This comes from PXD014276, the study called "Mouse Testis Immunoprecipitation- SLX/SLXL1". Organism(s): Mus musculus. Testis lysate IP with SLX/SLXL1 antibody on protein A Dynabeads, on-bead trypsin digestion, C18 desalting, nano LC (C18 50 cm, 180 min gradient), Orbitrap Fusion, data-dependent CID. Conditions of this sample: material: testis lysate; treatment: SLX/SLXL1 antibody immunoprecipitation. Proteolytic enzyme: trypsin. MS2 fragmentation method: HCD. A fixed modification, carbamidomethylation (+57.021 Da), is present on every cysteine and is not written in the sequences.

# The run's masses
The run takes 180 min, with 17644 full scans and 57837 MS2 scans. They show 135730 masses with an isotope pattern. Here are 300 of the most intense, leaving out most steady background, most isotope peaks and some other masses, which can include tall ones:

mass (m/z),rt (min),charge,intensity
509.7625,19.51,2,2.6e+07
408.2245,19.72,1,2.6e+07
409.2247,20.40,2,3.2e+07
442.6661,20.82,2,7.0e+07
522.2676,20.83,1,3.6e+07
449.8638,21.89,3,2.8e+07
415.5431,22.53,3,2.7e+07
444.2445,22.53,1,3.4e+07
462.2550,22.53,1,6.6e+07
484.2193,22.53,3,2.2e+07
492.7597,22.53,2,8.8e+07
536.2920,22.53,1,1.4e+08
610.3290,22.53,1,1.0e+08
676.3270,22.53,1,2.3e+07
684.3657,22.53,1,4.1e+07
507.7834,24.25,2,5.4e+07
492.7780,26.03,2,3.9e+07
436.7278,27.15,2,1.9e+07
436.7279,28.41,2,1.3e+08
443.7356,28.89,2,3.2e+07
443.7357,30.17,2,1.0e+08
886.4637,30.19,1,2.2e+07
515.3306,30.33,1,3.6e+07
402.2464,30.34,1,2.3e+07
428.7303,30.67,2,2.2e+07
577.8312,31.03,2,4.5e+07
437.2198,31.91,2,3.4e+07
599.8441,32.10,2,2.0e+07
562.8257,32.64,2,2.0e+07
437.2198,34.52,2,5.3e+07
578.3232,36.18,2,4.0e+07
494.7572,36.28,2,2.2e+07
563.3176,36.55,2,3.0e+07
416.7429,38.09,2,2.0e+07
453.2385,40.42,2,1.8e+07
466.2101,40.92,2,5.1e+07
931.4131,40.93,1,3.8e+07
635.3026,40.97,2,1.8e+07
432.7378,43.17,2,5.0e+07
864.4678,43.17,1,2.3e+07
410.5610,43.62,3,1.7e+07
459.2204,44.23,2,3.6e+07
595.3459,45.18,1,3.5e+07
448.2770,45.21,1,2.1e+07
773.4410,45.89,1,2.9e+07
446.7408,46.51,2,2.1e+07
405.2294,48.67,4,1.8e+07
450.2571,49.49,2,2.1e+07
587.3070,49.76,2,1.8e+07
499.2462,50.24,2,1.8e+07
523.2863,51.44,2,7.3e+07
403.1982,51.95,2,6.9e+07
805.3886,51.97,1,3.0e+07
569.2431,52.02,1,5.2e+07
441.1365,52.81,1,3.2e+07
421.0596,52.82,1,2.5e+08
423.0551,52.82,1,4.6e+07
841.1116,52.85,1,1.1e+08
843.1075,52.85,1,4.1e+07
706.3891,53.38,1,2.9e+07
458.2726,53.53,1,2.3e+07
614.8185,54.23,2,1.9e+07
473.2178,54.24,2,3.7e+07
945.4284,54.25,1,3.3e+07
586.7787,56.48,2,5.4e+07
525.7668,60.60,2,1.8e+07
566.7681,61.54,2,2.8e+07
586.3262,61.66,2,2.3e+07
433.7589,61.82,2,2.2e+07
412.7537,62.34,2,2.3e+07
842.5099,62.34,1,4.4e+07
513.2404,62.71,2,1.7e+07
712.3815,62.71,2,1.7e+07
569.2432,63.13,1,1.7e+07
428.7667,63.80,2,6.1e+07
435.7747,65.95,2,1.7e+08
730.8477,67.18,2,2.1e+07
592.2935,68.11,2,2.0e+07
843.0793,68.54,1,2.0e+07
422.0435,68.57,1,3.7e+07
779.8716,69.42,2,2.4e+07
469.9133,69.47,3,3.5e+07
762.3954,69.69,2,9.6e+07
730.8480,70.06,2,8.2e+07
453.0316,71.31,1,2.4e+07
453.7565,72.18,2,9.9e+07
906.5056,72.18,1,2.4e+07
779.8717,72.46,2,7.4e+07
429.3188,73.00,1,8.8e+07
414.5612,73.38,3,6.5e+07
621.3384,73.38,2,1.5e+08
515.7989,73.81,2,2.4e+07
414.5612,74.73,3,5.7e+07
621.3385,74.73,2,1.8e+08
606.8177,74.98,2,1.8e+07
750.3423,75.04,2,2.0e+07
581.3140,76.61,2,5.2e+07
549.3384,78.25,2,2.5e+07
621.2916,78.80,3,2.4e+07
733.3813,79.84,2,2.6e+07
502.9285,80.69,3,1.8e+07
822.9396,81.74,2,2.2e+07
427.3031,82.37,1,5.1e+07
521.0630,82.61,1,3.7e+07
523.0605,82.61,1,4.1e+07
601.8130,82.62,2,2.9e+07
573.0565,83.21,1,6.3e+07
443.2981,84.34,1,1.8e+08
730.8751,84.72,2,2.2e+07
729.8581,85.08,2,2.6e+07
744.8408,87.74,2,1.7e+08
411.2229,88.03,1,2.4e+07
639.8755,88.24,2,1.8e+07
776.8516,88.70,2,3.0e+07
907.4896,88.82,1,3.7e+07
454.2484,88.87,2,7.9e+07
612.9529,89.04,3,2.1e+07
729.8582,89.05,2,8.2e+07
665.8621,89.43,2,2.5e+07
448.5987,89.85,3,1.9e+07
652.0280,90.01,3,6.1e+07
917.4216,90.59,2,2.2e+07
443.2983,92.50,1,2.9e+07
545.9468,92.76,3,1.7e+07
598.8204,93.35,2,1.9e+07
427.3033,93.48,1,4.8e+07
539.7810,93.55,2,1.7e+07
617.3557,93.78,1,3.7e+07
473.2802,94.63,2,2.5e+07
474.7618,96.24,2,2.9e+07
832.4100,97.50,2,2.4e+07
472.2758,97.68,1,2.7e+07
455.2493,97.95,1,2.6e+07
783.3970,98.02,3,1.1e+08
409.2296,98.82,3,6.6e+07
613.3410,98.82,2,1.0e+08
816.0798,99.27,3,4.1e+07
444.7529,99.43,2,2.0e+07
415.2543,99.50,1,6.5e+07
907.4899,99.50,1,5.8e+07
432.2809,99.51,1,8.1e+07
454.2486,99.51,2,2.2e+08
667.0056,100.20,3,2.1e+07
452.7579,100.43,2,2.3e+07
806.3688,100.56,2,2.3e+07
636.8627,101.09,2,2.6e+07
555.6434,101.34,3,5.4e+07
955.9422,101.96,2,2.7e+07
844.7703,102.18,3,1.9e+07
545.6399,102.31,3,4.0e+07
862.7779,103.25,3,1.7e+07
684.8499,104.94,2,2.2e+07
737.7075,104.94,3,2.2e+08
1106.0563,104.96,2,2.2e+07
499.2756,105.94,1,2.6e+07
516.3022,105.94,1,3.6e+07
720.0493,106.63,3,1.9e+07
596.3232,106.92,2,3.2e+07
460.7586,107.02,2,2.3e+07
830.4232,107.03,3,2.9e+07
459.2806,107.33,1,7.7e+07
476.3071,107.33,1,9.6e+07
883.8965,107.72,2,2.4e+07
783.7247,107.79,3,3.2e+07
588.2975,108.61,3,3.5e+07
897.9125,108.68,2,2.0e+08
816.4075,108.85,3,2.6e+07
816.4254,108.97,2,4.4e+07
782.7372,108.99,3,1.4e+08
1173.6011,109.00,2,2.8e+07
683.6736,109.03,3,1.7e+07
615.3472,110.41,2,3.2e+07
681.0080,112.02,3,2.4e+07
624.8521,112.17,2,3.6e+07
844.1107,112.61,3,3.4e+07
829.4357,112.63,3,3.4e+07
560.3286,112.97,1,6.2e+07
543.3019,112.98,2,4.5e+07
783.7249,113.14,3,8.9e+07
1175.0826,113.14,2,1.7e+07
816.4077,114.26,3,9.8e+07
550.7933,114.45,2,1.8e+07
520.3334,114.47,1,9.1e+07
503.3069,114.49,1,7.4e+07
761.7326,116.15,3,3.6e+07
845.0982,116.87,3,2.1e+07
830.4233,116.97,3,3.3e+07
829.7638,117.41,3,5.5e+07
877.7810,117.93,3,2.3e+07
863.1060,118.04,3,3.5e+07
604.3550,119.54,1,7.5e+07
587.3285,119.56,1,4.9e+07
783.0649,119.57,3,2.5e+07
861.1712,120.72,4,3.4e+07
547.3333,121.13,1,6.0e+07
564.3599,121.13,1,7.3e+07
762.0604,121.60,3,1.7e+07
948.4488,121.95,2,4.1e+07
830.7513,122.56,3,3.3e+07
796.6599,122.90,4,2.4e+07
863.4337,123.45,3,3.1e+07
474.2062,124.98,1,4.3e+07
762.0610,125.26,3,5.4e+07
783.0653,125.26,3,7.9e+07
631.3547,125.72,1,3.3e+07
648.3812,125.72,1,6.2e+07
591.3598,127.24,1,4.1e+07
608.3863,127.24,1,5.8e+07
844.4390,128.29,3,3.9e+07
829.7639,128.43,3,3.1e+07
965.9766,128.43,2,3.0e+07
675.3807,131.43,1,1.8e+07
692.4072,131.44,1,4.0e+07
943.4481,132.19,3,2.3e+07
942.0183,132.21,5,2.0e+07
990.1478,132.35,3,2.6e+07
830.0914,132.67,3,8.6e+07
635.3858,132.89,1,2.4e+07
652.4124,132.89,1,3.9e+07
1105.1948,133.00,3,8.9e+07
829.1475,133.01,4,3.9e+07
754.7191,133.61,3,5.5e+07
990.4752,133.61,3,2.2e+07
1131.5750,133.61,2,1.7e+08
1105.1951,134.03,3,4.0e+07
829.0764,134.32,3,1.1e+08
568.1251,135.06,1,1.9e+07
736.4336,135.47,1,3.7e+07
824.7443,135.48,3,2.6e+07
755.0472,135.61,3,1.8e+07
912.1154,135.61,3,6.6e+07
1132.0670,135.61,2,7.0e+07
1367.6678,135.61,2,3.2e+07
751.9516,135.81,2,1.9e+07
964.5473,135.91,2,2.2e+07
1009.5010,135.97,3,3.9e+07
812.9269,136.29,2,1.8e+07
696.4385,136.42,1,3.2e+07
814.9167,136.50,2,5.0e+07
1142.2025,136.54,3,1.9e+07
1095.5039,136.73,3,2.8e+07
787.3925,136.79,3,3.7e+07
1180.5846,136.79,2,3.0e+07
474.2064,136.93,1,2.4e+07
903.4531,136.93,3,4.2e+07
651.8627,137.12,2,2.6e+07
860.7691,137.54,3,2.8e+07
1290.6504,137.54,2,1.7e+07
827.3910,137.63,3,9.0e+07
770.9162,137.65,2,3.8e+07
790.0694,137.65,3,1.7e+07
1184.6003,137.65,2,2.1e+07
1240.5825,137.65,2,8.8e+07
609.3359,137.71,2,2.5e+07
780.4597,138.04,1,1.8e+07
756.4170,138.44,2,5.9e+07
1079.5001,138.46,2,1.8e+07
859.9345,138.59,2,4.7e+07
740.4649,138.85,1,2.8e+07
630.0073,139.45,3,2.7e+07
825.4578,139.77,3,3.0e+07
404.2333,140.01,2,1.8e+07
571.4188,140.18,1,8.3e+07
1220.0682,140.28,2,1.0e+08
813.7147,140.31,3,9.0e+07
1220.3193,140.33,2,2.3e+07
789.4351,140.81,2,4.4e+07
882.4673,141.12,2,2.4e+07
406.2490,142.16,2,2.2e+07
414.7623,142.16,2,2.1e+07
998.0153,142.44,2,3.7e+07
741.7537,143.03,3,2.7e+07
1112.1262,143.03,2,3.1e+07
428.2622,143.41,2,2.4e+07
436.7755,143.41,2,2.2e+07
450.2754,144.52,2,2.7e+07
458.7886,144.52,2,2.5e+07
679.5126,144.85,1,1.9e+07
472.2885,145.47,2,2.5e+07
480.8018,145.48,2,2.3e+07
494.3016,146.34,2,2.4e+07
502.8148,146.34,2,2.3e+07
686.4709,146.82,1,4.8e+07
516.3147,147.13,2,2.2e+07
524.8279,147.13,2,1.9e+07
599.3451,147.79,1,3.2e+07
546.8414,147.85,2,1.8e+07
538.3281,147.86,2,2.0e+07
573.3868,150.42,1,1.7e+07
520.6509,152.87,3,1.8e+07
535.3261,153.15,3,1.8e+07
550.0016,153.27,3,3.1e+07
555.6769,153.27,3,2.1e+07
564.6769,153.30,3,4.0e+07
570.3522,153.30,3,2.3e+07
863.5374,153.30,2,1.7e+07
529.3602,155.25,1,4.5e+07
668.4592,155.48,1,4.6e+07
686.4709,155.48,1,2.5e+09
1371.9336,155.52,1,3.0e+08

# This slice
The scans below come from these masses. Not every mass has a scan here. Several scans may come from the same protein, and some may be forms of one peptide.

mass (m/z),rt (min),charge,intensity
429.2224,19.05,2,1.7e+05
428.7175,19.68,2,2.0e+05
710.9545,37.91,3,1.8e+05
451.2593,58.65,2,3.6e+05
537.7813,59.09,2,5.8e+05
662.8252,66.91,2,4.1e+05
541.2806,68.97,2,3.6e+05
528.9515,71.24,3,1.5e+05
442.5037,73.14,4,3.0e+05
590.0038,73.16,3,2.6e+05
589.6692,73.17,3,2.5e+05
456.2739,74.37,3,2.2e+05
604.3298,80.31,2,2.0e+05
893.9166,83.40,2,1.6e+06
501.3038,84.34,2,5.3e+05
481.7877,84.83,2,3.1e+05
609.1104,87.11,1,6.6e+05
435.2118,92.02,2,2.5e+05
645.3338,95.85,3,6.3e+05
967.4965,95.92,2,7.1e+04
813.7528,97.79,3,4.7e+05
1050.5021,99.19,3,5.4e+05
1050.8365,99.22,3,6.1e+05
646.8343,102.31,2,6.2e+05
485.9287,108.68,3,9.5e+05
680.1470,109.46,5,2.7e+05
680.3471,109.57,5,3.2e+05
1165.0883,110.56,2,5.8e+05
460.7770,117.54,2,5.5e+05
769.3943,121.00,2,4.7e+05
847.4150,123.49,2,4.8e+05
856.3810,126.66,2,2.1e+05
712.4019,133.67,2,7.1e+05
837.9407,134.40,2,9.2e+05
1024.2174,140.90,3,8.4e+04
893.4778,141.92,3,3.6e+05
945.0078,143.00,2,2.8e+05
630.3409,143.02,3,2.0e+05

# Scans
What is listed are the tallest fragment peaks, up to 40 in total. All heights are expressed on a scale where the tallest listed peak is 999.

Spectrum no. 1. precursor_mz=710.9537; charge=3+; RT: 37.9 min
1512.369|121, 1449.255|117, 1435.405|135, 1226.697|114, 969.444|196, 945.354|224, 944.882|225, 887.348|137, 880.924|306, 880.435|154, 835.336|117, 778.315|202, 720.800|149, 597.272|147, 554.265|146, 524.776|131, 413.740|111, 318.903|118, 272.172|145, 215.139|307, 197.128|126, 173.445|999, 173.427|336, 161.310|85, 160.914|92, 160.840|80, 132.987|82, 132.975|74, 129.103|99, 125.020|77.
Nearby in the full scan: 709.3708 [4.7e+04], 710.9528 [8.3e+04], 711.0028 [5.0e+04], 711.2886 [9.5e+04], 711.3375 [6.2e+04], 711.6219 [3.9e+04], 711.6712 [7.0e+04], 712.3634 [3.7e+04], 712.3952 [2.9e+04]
Peak identities:
- a2, 215.139
- y13^2+, 778.315
- y8, 969.444
- y12^2+, 720.800
- y10^2+, 597.272
- y2, 272.172
- y15^2+, 887.348
- y14-NH3^2+, 835.336
What it could be:
1. ELDSMDCSSHSESEQHPR: 0.90
Source protein: C2 domain-containing protein 3 (C2cd3, Q52KB6)

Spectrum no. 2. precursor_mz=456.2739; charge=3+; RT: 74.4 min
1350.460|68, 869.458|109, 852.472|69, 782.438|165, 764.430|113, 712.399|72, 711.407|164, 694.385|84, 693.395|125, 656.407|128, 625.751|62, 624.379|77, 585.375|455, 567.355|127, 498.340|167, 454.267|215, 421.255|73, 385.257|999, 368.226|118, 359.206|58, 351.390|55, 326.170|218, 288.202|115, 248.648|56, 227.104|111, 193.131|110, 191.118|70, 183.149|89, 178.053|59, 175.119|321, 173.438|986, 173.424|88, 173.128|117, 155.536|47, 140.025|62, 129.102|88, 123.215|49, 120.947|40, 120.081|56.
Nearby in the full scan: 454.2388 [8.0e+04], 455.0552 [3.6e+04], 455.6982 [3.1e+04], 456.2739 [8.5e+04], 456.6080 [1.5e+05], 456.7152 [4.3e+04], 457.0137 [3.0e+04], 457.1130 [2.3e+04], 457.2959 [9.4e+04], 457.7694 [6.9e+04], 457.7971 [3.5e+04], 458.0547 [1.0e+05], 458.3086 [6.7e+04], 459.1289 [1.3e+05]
Peak identities:
- y3, 385.257
- y5, 585.375
- y1, 175.119
- PEV internal, 326.170
- b4, 454.267
- y4, 498.340
- b8, 782.438
- b7, 711.407
- y6, 656.407
- b5, 567.355
- b7-H2O, 693.395
- y3-NH3, 368.226
- y2, 288.202
- b8-H2O, 764.430
- PE internal, 227.104
- y3^2+, 193.131
- b9, 869.458
- b7-NH3, 694.385
- b6, 624.379
What it could be:
1. KPEVIGSASLPLR: 0.99
Source protein: C2 domain-containing protein 3 (C2cd3, Q52KB6)

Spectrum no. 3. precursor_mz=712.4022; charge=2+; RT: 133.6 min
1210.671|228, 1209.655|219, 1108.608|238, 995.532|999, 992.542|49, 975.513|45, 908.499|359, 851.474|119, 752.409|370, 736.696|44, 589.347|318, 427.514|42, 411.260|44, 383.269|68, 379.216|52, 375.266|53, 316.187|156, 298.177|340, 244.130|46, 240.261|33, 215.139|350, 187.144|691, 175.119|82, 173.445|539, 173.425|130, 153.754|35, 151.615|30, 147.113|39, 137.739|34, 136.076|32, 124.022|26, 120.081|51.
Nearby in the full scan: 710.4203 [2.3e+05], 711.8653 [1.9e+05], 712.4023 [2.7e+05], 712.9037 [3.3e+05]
Peak identities:
- y9, 995.532
- a2, 187.144
- y6, 752.409
- y8, 908.499
- b2, 215.139
- b3-H2O, 298.177
- y5, 589.347
- y10, 1108.608
- y11, 1209.655
- b3, 316.187
- y7, 851.474
- y1, 175.119
- imm F, 120.081
- SGV internal, 244.130
- b4-H2O, 411.260
- imm Y, 136.076
What it could be:
1. TLTISGVYPLFGR: 0.99
Source protein: C2 domain-containing protein 3 (C2cd3, Q52KB6)

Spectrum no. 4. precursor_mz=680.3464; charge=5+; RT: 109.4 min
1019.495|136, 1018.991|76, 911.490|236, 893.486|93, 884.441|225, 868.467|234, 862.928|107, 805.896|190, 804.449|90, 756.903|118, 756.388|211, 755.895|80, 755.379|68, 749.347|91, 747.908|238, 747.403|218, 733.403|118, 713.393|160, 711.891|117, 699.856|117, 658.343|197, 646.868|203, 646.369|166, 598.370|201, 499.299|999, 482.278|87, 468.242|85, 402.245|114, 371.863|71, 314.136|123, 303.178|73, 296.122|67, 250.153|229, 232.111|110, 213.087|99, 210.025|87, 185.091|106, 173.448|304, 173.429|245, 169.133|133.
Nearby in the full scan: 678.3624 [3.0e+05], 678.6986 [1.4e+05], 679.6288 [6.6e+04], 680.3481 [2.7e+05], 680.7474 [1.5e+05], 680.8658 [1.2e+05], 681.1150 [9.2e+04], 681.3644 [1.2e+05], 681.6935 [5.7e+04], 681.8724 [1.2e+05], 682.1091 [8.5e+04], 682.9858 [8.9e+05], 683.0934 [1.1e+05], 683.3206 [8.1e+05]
Peak identities:
- y4, 499.299
- y8, 911.490
- y4^2+, 250.153
- y5, 598.370
- y6, 713.393
- PTD internal, 314.136
- y3, 402.245
- y8-H2O, 893.486
- y4-NH3, 482.278
- y2, 303.178
- PTD-H2O internal, 296.122
What it could be:
1. TSTTLCVPDPVFNSEHHHSLLLPTDVPVQR with an M+1 precursor: 0.60
Source protein: C2 domain-containing protein 3 (C2cd3, Q52KB6), if the peptide is right

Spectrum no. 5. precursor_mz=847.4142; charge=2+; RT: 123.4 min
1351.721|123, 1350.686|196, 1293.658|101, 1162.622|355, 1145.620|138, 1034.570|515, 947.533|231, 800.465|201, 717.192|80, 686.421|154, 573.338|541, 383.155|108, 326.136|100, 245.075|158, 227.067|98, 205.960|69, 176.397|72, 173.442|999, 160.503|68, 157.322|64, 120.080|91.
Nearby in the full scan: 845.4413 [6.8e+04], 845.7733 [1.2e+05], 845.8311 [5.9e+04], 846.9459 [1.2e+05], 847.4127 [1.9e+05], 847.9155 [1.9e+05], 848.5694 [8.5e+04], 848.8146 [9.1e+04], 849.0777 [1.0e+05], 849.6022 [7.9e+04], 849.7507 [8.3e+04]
Peak identities:
- y5, 573.338
- y9, 1034.570
- y10, 1162.622
- y8, 947.533
- y7, 800.465
- y12, 1350.686
- b2, 245.075
- y6, 686.421
- b4-H2O, 383.155
- y11, 1293.658
- b3-H2O, 326.136
- b2-H2O, 227.067
- imm F, 120.080
What it could be:
1. EDVGMQSFNLPLTSR: 0.99
Source protein: C2 domain-containing protein 3 (C2cd3, Q52KB6)

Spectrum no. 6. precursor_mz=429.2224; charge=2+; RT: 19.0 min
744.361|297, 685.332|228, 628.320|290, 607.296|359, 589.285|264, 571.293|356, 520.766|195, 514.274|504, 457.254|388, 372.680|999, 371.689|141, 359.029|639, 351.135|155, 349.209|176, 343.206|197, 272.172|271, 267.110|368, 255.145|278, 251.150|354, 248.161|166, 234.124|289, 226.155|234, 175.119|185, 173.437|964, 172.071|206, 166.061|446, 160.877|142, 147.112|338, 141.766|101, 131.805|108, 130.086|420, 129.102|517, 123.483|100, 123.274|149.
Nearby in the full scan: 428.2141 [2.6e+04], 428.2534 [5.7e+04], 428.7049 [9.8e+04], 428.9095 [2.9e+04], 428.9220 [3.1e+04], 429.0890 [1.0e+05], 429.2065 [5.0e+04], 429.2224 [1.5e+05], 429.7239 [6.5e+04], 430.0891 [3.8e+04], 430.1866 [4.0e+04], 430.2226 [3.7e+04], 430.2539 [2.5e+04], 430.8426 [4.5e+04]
Peak identities:
- y6^2+, 372.680
- y1-H2O, 129.102
- y1-NH3, 130.086
- y5, 607.296
- b2, 251.150
- y1, 147.112
- y6, 744.361
- y5-H2O, 589.285
- y3, 349.209
- y2, 248.161
What it could be:
1. IHEETTK: 0.98
Source protein: C2 domain-containing protein 3 (C2cd3, Q52KB6)
Another precursor seems to contribute: GGGGGGGGGAPR, 2+, precursor 428.70. Ions: b3 172.071, y1 175.119, y2 272.172, y5 457.254, y6 514.274, y7 571.293, y8 628.320

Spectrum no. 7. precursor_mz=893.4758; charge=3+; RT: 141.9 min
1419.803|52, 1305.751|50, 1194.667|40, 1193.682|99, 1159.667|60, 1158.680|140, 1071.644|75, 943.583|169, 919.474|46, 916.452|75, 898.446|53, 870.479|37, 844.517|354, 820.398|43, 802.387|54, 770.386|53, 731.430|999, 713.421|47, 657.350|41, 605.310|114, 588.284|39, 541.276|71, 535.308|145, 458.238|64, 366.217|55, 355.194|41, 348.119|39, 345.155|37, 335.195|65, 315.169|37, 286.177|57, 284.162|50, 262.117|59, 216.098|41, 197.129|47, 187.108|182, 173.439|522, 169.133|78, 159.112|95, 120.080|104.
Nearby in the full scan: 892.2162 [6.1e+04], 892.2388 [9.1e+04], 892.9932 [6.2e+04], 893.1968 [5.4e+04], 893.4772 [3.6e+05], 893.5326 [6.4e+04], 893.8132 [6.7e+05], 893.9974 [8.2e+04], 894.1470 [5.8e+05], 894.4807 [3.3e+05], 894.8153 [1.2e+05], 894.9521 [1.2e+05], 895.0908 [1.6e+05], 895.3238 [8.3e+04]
Peak identities:
- y7, 731.430
- y8, 844.517
- b2, 187.108
- y9, 943.583
- y5, 535.308
- y11, 1158.680
- PVFNF internal, 605.310
- imm F, 120.080
- a2, 159.112
- PV-CO internal, 169.133
- y10, 1071.644
- b9, 916.452
- b5-H2O, 541.276
- y3, 335.195
- PVFN internal, 458.238
- FN internal, 262.117
- b3, 286.177
- y7^2+, 366.217
- b8-H2O, 770.386
- b9-H2O, 898.446
- y13, 1419.803
- PVS internal, 284.162
- y12, 1305.751
- y7-H2O, 713.421
- PV internal, 197.129
- b4-H2O, 355.194
- SQ internal, 216.098
- SQV internal, 315.169
- WGT internal, 345.155
What it could be:
1. SVVSWGTAQPVFNFSQVIPVSLTSK: 0.99
Source protein: C2 domain-containing protein 3 (C2cd3, Q52KB6)

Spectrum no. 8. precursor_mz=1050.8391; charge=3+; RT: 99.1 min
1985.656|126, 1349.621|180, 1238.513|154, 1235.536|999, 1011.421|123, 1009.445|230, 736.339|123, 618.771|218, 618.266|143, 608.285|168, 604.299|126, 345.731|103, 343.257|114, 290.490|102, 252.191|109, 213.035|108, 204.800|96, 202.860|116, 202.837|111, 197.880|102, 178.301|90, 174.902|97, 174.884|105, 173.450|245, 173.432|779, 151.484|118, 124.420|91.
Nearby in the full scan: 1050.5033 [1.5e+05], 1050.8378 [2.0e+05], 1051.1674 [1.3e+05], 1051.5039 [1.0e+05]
Peak identities:
- y11, 1235.536
- y9, 1009.445
- y11^2+ 13C, 618.771
- y5, 608.285
- y11^2+, 618.266
- b6, 604.299
What it could be:
1. LSSSTQPAPVSAATSSDTILPETGQDTACTR with an M+1 precursor: 0.60
Source protein: C2 domain-containing protein 3 (C2cd3, Q52KB6), if the peptide is right

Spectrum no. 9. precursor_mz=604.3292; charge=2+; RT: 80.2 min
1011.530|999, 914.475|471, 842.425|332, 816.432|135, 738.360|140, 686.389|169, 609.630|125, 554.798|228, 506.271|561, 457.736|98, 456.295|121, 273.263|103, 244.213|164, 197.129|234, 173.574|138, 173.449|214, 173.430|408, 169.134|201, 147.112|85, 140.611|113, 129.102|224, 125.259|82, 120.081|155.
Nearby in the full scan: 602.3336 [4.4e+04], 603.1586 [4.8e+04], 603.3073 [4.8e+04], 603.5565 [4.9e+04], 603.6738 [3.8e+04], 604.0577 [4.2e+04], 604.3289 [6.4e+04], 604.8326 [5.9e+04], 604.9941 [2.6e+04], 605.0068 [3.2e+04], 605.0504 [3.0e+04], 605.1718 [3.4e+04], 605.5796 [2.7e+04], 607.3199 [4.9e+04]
Peak identities:
- y9, 1011.530
- y9^2+, 506.271
- y8, 914.475
- b2, 197.129
- y10^2+, 554.798
- a2, 169.134
- y6, 686.389
- y4, 456.295
- y8^2+, 457.736
What it could be:
1. VPPPMTEAIPR: 0.95
Source protein: C2 domain-containing protein 3 (C2cd3, Q52KB6)

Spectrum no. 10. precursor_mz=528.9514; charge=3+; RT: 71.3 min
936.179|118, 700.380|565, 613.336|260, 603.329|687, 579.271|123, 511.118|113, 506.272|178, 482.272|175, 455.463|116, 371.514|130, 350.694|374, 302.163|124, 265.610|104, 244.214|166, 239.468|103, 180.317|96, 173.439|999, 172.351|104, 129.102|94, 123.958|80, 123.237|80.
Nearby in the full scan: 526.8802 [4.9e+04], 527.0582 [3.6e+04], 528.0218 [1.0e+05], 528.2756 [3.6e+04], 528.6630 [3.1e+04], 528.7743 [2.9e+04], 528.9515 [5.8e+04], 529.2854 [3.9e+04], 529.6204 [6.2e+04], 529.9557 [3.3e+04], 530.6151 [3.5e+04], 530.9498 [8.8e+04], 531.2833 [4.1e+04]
Peak identities:
- y5, 603.329
- y6, 700.380
- y6^2+, 350.694
- y4, 506.272
- y5^2+, 302.163
What it could be:
1. LKNEEGTLPPFSPR: 0.60
Source protein: C2 domain-containing protein 3 (C2cd3, Q52KB6), if the peptide is right

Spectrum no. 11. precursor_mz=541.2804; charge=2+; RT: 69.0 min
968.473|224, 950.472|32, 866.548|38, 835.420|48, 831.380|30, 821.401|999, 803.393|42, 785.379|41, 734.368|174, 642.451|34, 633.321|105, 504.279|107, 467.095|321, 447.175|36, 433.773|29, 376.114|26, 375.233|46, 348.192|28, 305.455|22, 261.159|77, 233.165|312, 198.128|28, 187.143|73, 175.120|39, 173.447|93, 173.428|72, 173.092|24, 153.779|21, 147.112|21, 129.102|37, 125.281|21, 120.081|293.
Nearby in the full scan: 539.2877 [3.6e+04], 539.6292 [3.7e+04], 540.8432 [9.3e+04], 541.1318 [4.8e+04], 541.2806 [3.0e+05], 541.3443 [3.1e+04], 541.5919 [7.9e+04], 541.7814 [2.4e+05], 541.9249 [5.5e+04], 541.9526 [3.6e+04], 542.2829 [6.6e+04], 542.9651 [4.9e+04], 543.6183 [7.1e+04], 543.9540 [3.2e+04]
Peak identities:
- y7, 821.401
- a2, 233.165
- imm F, 120.081
- y8, 968.473
- y6, 734.368
- y4, 504.279
- y5, 633.321
- b2, 261.159
- y3, 375.233
- y7-H2O, 803.393
- y1, 175.120
- STEE internal, 447.175
- b3, 348.192
What it could be:
1. LFSTEEVTR: 0.99
Source protein: C2 domain-containing protein 3 (C2cd3, Q52KB6)

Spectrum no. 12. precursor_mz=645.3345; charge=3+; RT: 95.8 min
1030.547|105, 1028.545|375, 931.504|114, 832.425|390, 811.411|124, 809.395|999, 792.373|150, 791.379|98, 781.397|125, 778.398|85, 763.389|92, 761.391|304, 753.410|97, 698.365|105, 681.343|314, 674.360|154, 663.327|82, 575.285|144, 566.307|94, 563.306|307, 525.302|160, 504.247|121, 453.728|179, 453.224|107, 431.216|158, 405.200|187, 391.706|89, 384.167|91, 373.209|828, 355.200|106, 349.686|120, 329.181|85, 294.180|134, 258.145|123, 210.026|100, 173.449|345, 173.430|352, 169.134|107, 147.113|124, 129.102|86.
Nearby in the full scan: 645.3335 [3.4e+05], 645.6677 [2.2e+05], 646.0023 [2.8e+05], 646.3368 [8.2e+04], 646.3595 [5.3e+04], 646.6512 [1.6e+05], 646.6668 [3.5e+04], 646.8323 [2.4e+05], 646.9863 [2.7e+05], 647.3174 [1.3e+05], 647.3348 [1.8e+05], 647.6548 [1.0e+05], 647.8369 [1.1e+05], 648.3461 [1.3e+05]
Peak identities:
- b7, 809.395
- y3, 373.209
- y8, 832.425
- y10, 1028.545
- b6, 681.343
- y11^2+, 563.306
- y7, 761.391
- b7^2+, 405.200
- b8^2+, 453.728
- PVASVA internal, 525.302
- y6, 674.360
- b7-NH3, 792.373
- y5, 575.285
- PPV internal, 294.180
- b15^2+, 781.397
- y1, 147.113
- y2-H2O, 258.145
- y4, 504.247
- y9, 931.504
- b4, 453.224
- y3-H2O, 355.200
- b7-H2O, 791.379
- b5, 566.307
- y1-H2O, 129.102
- ASVA internal, 329.181
- b6-H2O, 663.327
What it could be:
1. PAHFLDQPPVASVAMPEK: 0.99
Source protein: C2 domain-containing protein 3 (C2cd3, Q52KB6)

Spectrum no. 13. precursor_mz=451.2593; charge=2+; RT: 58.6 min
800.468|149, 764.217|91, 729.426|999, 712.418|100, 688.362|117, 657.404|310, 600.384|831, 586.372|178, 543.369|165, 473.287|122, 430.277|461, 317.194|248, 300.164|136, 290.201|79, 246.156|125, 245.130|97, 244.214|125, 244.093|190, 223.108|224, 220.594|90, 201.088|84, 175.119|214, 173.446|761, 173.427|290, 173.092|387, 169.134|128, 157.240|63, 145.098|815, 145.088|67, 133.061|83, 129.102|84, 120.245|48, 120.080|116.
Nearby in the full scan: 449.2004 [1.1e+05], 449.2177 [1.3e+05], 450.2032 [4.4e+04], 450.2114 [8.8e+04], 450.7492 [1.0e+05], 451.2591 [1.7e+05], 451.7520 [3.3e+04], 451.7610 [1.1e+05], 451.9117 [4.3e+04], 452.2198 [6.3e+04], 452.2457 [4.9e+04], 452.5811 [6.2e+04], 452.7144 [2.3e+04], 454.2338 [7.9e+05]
Peak identities:
- y7, 729.426
- y6, 600.384
- a2, 145.098
- y4, 430.277
- b2, 173.092
- y3, 317.194
- y1, 175.119
- y8, 800.468
- y3-NH3, 300.164
- y2, 246.156
- AE internal, 201.088
What it could be:
1. TAEGILAAR: 0.99
Source protein: C2 domain-containing protein 3 (C2cd3, Q52KB6)

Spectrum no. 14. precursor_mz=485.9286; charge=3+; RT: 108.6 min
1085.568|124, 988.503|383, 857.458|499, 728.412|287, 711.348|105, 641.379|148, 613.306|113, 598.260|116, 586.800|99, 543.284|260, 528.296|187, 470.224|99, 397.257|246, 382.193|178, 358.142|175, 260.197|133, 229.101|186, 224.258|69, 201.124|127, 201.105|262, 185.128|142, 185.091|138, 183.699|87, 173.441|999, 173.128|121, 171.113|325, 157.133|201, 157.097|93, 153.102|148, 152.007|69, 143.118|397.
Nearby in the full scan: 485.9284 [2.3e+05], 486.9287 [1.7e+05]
Peak identities:
- y7, 857.458
- a2, 143.118
- y8, 988.503
- b2, 171.113
- y6, 728.412
- PM-CO internal, 201.105
- y9^2+, 543.284
- y3, 397.257
- AI-CO internal, 157.133
- y4, 528.296
- PM internal, 229.101
- LMH internal, 382.193
- PME internal, 358.142
- y5, 641.379
- b2-H2O, 153.102
- AI internal, 185.128
- SP internal, 185.091
- y2, 260.197
- IS internal, 201.124
- y9, 1085.568
- IS-CO internal, 173.128
- y10^2+, 586.800
- SP-CO internal, 157.097
What it could be:
1. VAISPMESLMHLK: 0.99
Source protein: C2 domain-containing protein 3 (C2cd3, Q52KB6)

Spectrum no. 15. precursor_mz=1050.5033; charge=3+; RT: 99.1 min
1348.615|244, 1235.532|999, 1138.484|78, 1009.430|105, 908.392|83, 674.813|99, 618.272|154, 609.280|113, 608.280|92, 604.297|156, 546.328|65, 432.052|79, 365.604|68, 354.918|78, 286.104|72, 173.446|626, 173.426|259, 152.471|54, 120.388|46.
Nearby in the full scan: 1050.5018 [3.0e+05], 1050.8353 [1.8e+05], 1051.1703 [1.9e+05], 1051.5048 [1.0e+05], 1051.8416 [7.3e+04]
Peak identities:
- y11, 1235.532
- y12, 1348.615
- b6, 604.297
- y11^2+, 618.272
- y9, 1009.430
- y12^2+, 674.813
- y5, 608.280
- y8, 908.392
- y10, 1138.484
What it could be:
1. LSSSTQPAPVSAATSSDTILPETGQDTACTR: 0.60
Source protein: C2 domain-containing protein 3 (C2cd3, Q52KB6), if the peptide is right

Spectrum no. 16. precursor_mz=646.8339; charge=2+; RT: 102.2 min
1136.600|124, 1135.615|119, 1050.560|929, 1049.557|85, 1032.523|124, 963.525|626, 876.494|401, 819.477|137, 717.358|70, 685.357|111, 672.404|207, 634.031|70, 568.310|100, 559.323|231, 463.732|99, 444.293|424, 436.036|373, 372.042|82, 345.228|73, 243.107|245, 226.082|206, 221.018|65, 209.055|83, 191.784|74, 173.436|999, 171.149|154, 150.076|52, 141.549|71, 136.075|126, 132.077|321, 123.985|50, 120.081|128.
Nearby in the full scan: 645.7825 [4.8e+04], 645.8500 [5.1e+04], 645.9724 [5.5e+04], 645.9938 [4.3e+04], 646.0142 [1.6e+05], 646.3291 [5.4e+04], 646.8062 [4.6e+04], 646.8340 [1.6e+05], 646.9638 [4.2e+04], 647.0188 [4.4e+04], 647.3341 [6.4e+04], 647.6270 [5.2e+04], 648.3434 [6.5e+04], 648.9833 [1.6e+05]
Peak identities:
- y10, 1050.560
- y9, 963.525
- y4, 444.293
- y8, 876.494
- b2, 243.107
- y5, 559.323
- y6, 672.404
- b2-NH3, 226.082
- y7, 819.477
- imm F, 120.081
- y3, 345.228
What it could be:
1. NQSSGFLDVGLR: 0.99
Source protein: C2 domain-containing protein 3 (C2cd3, Q52KB6)

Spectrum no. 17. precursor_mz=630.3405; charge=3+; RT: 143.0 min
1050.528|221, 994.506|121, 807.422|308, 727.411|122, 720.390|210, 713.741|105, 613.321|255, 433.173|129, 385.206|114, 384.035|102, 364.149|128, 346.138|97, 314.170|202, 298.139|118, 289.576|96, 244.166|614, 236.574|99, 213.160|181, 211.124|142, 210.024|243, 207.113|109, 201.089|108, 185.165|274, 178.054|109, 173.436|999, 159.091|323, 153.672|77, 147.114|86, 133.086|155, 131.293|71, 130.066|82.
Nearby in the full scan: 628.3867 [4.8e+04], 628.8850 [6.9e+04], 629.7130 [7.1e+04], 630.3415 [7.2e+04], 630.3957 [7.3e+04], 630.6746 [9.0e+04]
Peak identities:
- y2, 244.166
- imm W, 159.091
- y7, 807.422
- a2, 185.165
- b6, 613.321
- y9, 1050.528
- y6, 720.390
- LEA internal, 314.170
- b2, 213.160
- SFE internal, 364.149
- LEAA internal, 385.206
- EA internal, 201.089
- SFE-H2O internal, 346.138
- y1, 147.114
What it could be:
1. VLEAAELLGWSFESIPK: 0.90
Source protein: C2 domain-containing protein 3 (C2cd3, Q52KB6)

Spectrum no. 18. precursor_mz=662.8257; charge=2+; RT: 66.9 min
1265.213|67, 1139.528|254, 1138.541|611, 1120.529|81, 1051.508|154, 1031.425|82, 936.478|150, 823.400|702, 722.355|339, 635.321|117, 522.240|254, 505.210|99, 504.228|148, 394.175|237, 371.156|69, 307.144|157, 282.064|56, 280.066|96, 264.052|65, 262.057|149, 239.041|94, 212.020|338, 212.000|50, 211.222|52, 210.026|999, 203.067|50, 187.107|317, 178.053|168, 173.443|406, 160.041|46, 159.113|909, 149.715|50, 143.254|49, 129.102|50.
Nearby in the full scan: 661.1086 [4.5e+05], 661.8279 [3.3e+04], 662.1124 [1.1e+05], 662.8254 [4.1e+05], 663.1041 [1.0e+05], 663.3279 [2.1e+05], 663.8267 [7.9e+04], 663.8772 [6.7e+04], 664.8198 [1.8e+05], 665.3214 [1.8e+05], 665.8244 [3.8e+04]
Peak identities:
- a2, 159.113
- y7, 823.400
- y10, 1138.541
- y6, 722.355
- b2, 187.107
- y4, 522.240
- y3, 394.175
- y2, 307.144
- y9, 1051.508
- y8, 936.478
- y4-H2O, 504.228
- y5, 635.321
- y4-NH3, 505.210
- y10-H2O, 1120.529
- b4-H2O, 371.156
- y1-H2O, 129.102
- SD internal, 203.067
What it could be:
1. SVSDITSIQSCK: 0.99
Source protein: C2 domain-containing protein 3 (C2cd3, Q52KB6)

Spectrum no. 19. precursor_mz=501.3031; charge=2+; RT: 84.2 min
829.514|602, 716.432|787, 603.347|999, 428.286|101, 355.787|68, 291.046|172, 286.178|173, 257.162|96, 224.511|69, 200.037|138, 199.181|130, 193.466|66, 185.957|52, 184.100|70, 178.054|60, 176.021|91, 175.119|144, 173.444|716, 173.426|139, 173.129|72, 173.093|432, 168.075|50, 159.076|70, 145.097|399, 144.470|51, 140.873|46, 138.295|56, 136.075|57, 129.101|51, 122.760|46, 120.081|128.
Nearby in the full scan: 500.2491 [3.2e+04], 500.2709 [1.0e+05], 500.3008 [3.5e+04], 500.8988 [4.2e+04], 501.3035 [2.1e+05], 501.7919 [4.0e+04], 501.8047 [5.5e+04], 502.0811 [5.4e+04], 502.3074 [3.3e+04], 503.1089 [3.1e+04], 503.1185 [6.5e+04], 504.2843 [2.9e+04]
Peak identities:
- y5, 603.347
- y6, 716.432
- y7, 829.514
- b2, 173.093
- a2, 145.097
- b3, 286.178
- y1, 175.119
- y2-NH3, 257.162
What it could be:
1. TALITEVVR: 0.99
Source protein: C2 domain-containing protein 3 (C2cd3, Q52KB6)

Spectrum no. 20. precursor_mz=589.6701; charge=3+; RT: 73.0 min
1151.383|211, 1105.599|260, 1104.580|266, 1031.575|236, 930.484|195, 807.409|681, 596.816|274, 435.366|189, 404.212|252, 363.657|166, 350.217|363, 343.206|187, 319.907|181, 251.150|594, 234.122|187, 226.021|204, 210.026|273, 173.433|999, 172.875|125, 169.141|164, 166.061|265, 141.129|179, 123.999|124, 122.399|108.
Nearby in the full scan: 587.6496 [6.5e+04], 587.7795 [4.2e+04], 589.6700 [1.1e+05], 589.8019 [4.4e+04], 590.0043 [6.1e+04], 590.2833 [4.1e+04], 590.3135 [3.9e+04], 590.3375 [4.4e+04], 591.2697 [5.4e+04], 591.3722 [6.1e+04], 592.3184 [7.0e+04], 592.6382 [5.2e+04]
Peak identities:
- y7, 807.409
- b2, 251.150
- b3, 350.217
- y10, 1104.580
- y7^2+, 404.212
- y3, 343.206
What it could be:
1. IHVLLSPLSPHTEPAR: 0.90
Source protein: C2 domain-containing protein 3 (C2cd3, Q52KB6)

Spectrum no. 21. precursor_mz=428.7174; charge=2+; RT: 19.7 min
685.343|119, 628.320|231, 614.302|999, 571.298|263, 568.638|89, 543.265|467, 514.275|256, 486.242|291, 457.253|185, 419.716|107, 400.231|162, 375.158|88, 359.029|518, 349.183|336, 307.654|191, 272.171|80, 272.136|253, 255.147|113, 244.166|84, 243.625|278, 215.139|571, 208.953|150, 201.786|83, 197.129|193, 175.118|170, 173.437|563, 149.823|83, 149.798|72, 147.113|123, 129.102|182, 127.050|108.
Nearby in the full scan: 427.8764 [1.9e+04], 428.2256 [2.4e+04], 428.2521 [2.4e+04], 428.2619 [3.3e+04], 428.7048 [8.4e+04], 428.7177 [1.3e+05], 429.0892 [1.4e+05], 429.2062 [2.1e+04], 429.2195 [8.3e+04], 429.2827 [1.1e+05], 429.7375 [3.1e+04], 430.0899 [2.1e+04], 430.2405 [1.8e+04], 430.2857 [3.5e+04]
Peak identities:
- y6, 614.302
- a2, 215.139
- y5, 543.265
- y3, 349.183
- y4, 486.242
- y4^2+, 243.625
- y5^2+, 272.136
- y6^2+, 307.654
- y1, 175.118
- prec-H2O^2+, 419.716
What it could be:
1. ELAGHSSR: 0.90
Source protein: C2 domain-containing protein 3 (C2cd3, Q52KB6)
Another precursor seems to contribute: GGGGGGGGGAPR, 2+, precursor 428.70. Ions: y2 272.171, y4 400.231, y5 457.253, y6 514.275, y7 571.298, y8 628.320, y9 685.343

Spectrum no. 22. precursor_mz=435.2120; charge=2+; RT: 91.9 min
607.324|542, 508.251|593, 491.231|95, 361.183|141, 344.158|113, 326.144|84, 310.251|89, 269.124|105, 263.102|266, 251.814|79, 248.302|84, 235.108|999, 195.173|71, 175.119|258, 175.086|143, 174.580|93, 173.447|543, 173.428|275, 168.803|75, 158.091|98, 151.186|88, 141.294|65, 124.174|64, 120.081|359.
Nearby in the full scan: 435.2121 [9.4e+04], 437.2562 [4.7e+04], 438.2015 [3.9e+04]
Peak identities:
- a2, 235.108
- y4, 508.251
- y5, 607.324
- imm F, 120.081
- b2, 263.102
- y1, 175.119
- y3, 361.183
- b3-H2O, 344.158
- y1-NH3, 158.091
- b4-H2O, 491.231
What it could be:
1. DFVFGER: 0.80
Source protein: C2 domain-containing protein 3 (C2cd3, Q52KB6), if the peptide is right

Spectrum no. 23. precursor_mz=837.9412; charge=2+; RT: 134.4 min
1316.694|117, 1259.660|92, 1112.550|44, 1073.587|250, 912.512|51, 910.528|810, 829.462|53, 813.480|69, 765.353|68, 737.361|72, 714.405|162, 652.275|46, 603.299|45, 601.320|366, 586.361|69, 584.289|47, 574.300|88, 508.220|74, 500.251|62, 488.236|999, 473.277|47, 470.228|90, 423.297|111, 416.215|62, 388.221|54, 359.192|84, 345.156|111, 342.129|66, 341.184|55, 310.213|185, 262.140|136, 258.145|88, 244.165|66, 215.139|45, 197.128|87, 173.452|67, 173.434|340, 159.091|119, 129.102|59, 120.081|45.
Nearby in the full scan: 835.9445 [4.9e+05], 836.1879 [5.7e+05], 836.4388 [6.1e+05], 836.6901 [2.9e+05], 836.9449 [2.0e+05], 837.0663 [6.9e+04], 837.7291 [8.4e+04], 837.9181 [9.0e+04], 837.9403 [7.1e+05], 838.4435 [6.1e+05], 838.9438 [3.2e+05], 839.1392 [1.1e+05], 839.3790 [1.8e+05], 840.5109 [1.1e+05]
Peak identities:
- y4, 488.236
- y8, 910.528
- y5, 601.320
- y9, 1073.587
- PVI internal, 310.213
- y6, 714.405
- y2, 262.140
- imm W, 159.091
- y11, 1316.694
- PVIL internal, 423.297
- TGW internal, 345.156
- y10, 1259.660
- y4-H2O, 470.228
- b3, 258.145
- PV internal, 197.128
- b4, 359.192
- TGWY internal, 508.220
- a7, 737.361
- y7, 813.480
- b7, 765.353
- PED internal, 342.129
- b5, 416.215
- y1-H2O, 129.102
- b4-H2O, 341.184
- a5, 388.221
- b6-H2O, 584.289
- YPVI internal, 473.277
- IT internal, 215.139
What it could be:
1. SGITGWYPVILPEDK: 0.99
Source protein: C2 domain-containing protein 3 (C2cd3, Q52KB6)

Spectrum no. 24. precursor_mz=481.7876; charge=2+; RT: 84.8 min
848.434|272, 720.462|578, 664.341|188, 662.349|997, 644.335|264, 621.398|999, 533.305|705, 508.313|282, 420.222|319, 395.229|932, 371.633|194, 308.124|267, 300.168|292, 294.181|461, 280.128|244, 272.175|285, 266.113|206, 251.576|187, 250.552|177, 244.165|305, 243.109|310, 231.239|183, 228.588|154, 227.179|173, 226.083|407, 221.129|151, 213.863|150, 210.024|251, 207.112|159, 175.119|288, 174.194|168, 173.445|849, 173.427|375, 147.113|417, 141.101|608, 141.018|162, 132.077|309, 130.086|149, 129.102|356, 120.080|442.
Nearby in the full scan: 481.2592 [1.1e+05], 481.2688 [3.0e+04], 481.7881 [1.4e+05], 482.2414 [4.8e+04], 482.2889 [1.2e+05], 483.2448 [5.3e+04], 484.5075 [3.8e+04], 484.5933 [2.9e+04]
Peak identities:
- y5, 621.398
- y3, 395.229
- y6, 720.462
- y2, 294.181
- imm F, 120.080
- y1, 147.113
- b2-NH3, 226.083
- y1-H2O, 129.102
- b2, 243.109
- y4, 508.313
- y1-NH3, 130.086
What it could be:
1. NQVLITFK: 0.99
Source protein: C2 domain-containing protein 3 (C2cd3, Q52KB6)

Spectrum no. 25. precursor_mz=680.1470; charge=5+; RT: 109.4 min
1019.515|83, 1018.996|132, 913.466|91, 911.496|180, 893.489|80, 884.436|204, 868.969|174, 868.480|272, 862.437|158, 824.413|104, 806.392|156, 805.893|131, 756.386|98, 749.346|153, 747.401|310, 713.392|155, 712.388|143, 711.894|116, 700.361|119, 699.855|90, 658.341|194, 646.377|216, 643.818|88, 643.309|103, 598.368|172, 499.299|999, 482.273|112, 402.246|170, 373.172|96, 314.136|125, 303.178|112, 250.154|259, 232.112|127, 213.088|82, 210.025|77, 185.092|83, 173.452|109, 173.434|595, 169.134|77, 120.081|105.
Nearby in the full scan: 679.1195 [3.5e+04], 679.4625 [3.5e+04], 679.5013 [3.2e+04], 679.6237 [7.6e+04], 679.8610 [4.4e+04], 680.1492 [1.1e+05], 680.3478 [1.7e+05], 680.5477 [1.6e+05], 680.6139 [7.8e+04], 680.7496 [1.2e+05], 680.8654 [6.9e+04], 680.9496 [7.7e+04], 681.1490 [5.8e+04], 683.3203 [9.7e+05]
Peak identities:
- y4, 499.299
- y4^2+, 250.154
- y8, 911.496
- y5, 598.368
- y3, 402.246
- y6, 713.392
- PTD internal, 314.136
- y2, 303.178
- y4-NH3, 482.273
- imm F, 120.081
- b4-H2O, 373.172
- y8-H2O, 893.489
What it could be:
1. TSTTLCVPDPVFNSEHHHSLLLPTDVPVQR: 0.60
Source protein: C2 domain-containing protein 3 (C2cd3, Q52KB6), if the peptide is right

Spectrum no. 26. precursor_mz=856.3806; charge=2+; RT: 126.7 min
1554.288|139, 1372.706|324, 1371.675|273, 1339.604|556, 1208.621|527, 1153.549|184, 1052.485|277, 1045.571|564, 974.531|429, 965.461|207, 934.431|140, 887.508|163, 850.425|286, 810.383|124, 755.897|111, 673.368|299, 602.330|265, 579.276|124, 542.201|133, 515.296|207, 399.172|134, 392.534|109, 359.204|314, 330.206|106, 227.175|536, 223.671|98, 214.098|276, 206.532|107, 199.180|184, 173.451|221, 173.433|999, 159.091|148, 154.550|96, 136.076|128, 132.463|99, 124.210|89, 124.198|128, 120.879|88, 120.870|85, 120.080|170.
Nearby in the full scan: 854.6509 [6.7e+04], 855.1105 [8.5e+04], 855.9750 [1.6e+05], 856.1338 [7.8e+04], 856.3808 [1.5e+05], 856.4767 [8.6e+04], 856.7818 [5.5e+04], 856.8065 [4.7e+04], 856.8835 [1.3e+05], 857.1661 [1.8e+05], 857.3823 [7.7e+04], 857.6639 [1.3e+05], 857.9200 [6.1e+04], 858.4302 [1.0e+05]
Peak identities:
- y12, 1339.604
- y7, 850.425
- y9, 1052.485
- y8, 965.461
- y10, 1153.549
- imm F, 120.080
- imm W, 159.091
- y4, 579.276
What it could be:
1. WWGETSDGTLFCPR: 0.90
Source protein: C2 domain-containing protein 3 (C2cd3, Q52KB6)

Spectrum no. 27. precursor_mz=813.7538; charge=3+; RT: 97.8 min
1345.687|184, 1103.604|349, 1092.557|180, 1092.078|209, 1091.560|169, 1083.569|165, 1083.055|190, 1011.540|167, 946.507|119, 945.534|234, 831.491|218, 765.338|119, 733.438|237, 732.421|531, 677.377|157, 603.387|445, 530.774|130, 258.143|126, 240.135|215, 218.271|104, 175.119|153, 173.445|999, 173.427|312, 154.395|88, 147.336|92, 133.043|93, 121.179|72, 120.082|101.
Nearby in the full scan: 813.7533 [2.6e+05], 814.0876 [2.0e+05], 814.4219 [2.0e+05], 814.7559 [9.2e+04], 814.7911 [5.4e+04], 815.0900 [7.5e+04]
Peak identities:
- y6, 732.421
- y5, 603.387
- y10, 1103.604
- y8, 945.534
- y7, 831.491
- b3-H2O, 240.135
- y19-NH3^2+, 1083.055
- y12, 1345.687
- y19^2+, 1091.560
- y18^2+, 1011.540
- y1, 175.119
- b3, 258.143
- imm C(cam), 133.043
What it could be:
1. GSLCGLQQHLNQGTNVETITLR: 0.90
Source protein: C2 domain-containing protein 3 (C2cd3, Q52KB6)

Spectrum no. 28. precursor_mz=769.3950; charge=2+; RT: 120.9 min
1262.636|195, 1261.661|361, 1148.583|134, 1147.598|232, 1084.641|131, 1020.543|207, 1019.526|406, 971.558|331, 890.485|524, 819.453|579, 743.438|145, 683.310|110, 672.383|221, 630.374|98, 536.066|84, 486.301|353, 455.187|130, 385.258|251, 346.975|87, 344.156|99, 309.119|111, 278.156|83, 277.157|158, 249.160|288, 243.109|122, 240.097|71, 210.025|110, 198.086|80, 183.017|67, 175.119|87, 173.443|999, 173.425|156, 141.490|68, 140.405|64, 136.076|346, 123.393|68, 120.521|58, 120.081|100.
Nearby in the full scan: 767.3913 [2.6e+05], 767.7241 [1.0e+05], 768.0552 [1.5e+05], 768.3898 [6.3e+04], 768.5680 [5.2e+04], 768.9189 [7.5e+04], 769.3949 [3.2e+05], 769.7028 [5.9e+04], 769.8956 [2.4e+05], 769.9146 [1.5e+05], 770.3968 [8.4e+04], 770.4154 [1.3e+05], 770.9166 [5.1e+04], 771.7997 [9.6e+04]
Peak identities:
- y6, 819.453
- y7, 890.485
- y8, 1019.526
- y4, 486.301
- imm Y, 136.076
- a2, 249.160
- y3, 385.258
- y9, 1147.598
- y5, 672.383
- b2, 277.157
- NQ internal, 243.109
- imm F, 120.081
- y1, 175.119
What it could be:
1. LYNQEAFWTPLR: 0.99
Source protein: C2 domain-containing protein 3 (C2cd3, Q52KB6)

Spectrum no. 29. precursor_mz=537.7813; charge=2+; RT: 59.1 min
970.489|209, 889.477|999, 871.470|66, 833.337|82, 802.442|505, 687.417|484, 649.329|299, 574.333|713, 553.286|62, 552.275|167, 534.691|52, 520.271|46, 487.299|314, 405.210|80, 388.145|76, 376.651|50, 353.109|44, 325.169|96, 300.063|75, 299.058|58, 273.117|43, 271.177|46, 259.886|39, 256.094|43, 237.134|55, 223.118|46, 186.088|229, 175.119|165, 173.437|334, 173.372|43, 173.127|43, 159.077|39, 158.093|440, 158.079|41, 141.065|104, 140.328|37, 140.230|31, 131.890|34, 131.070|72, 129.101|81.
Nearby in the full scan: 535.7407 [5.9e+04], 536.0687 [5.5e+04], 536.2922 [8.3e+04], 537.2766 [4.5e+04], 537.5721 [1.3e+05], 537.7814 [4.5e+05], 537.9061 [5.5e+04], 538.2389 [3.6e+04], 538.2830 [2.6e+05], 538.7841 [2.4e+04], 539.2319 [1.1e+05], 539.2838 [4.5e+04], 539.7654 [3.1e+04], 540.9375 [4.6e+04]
Peak identities:
- y9, 889.477
- y6, 574.333
- y8, 802.442
- y7, 687.417
- a2, 158.093
- y5, 487.299
- b2, 186.088
- y1, 175.119
- AS-H2O internal, 141.065
- b4, 388.145
- y9-H2O, 871.470
- y2-NH3, 271.177
- b3-NH3, 256.094
- b3, 273.117
- AS internal, 159.077
What it could be:
1. NASDLSGAALR: 0.99
Source protein: C2 domain-containing protein 3 (C2cd3, Q52KB6)

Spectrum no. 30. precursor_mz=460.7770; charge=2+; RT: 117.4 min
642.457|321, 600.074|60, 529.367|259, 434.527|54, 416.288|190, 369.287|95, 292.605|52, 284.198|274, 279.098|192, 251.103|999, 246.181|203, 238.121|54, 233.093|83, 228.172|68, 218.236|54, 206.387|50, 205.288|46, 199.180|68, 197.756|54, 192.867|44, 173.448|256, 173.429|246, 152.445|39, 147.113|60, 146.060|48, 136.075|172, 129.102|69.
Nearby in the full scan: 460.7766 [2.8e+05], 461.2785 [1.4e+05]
Peak identities:
- a2, 251.103
- y6, 642.457
- LLG internal, 284.198
- y5, 529.367
- y2, 246.181
- b2, 279.098
- y4, 416.288
- imm Y, 136.075
- y1-H2O, 129.102
- y2-H2O, 228.172
- y1, 147.113
What it could be:
1. DYLLGIVK: 0.99
Source protein: C2 domain-containing protein 3 (C2cd3, Q52KB6)

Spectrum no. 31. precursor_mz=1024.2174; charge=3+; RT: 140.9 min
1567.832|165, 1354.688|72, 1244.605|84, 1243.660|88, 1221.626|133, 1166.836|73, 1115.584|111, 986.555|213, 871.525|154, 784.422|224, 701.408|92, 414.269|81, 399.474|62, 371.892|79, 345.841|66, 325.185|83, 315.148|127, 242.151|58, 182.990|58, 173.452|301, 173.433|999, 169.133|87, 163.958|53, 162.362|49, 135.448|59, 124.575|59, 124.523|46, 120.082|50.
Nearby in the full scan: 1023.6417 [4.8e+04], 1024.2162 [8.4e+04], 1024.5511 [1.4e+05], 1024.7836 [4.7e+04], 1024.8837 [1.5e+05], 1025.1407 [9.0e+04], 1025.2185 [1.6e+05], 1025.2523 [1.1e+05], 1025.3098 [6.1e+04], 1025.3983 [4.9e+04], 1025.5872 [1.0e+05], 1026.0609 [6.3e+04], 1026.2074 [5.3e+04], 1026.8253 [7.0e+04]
Peak identities:
- y15^2+, 784.422
- y10, 986.555
- y15, 1567.832
- y9, 871.525
- y11, 1115.584
- y7, 701.408
- y12, 1243.660
- PVQ internal, 325.185
- y4, 414.269
- y13-NH3, 1354.688
- imm F, 120.082
What it could be:
1. AVIQSELLSFSSQLPVQQEN(+0.98)GLSSLGPLK: 0.90
Source protein: C2 domain-containing protein 3 (C2cd3, Q52KB6)

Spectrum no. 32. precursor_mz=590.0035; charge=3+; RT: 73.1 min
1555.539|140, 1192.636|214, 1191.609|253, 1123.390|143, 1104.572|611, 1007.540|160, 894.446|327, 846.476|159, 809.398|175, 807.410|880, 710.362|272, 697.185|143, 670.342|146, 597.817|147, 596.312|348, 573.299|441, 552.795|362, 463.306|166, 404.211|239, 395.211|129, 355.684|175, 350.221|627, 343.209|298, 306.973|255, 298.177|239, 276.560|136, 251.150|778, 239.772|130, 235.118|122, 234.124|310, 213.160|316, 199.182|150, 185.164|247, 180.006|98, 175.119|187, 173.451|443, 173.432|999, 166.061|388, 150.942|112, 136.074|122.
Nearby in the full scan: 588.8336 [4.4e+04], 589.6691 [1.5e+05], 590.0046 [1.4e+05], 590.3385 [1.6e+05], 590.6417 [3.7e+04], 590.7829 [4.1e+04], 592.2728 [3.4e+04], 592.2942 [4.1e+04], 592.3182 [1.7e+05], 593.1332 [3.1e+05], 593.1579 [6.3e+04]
Peak identities:
- y7, 807.410
- b2, 251.150
- b3, 350.221
- y10, 1104.572
- y5, 573.299
- y10^2+, 552.795
- y11^2+, 596.312
- y8, 894.446
- VL internal, 213.160
- y3, 343.209
- y6, 710.362
- y11, 1191.609
- VL-CO internal, 185.164
- LSP internal, 298.177
- y7^2+, 404.211
- y1, 175.119
- y6^2+, 355.684
- b4, 463.306
- y9, 1007.540
- y7-H2O^2+, 395.211
- PH internal, 235.118
What it could be:
1. IHVLLSPLSPHTEPAR with an M+1 precursor: 0.99
Source protein: C2 domain-containing protein 3 (C2cd3, Q52KB6)

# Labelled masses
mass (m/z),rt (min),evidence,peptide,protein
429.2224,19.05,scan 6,IHEETTK,C2cd3
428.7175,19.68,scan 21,ELAGHSSR,C2cd3
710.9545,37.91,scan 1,ELDSMDCSSHSESEQHPR,C2cd3
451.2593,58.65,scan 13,TAEGILAAR,C2cd3
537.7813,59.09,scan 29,NASDLSGAALR,C2cd3
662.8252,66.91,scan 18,SVSDITSIQSCK,C2cd3
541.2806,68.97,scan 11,LFSTEEVTR,C2cd3
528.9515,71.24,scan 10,LKNEEGTLPPFSPR (uncertain),"C2cd3, if the peptide is right"
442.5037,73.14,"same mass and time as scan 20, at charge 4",IHVLLSPLSPHTEPAR,C2cd3
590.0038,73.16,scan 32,IHVLLSPLSPHTEPAR with an M+1 precursor,C2cd3
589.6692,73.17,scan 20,IHVLLSPLSPHTEPAR,C2cd3
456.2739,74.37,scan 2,KPEVIGSASLPLR,C2cd3
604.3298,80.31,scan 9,VPPPMTEAIPR,C2cd3
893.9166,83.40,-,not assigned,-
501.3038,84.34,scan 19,TALITEVVR,C2cd3
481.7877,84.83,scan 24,NQVLITFK,C2cd3
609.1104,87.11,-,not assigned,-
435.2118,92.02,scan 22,DFVFGER (uncertain),"C2cd3, if the peptide is right"
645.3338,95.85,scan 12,PAHFLDQPPVASVAMPEK,C2cd3
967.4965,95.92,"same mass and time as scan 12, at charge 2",PAHFLDQPPVASVAMPEK,C2cd3
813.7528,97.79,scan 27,GSLCGLQQHLNQGTNVETITLR,C2cd3
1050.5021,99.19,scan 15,LSSSTQPAPVSAATSSDTILPETGQDTACTR (uncertain),"C2cd3, if the peptide is right"
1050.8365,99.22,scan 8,LSSSTQPAPVSAATSSDTILPETGQDTACTR with an M+1 precursor (uncertain),"C2cd3, if the peptide is right"
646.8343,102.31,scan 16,NQSSGFLDVGLR,C2cd3
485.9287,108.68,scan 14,VAISPMESLMHLK,C2cd3
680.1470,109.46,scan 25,TSTTLCVPDPVFNSEHHHSLLLPTDVPVQR (uncertain),"C2cd3, if the peptide is right"
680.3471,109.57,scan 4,TSTTLCVPDPVFNSEHHHSLLLPTDVPVQR with an M+1 precursor (uncertain),"C2cd3, if the peptide is right"
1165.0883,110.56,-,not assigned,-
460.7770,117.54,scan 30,DYLLGIVK,C2cd3
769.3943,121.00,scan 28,LYNQEAFWTPLR,C2cd3
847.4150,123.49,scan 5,EDVGMQSFNLPLTSR,C2cd3
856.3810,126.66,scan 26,WWGETSDGTLFCPR,C2cd3
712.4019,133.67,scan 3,TLTISGVYPLFGR,C2cd3
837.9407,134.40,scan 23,SGITGWYPVILPEDK,C2cd3
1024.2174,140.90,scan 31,AVIQSELLSFSSQLPVQQEN(+0.98)GLSSLGPLK,C2cd3
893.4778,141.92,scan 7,SVVSWGTAQPVFNFSQVIPVSLTSK,C2cd3
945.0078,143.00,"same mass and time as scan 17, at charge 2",VLEAAELLGWSFESIPK,C2cd3
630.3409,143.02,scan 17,VLEAAELLGWSFESIPK,C2cd3

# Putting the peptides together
- Scans 1, 2, 3, 5, 6, 7, 9, 11, 12, 13, 14, 16, 17, 18, 19, 20, 21, 23, 24, 26, 27, 28, 29, 30, 31 and 32: 25 peptides of C2 domain-containing protein 3 (C2cd3, Q52KB6). These scans cover residues 65-78, 224-231, 252-273, 349-359, 582-590, 639-680, 737-743, 820-853, 963-980, 1130-1144, 1153-1164, 1171-1179, 1287-1306, 1317-1331, 1362-1378, 1425-1436, 1445-1452, 1514-1571 and 1741-1753 of its 2323 residues. Scans 4, 8, 10, 15, 22 and 25 may belong here too.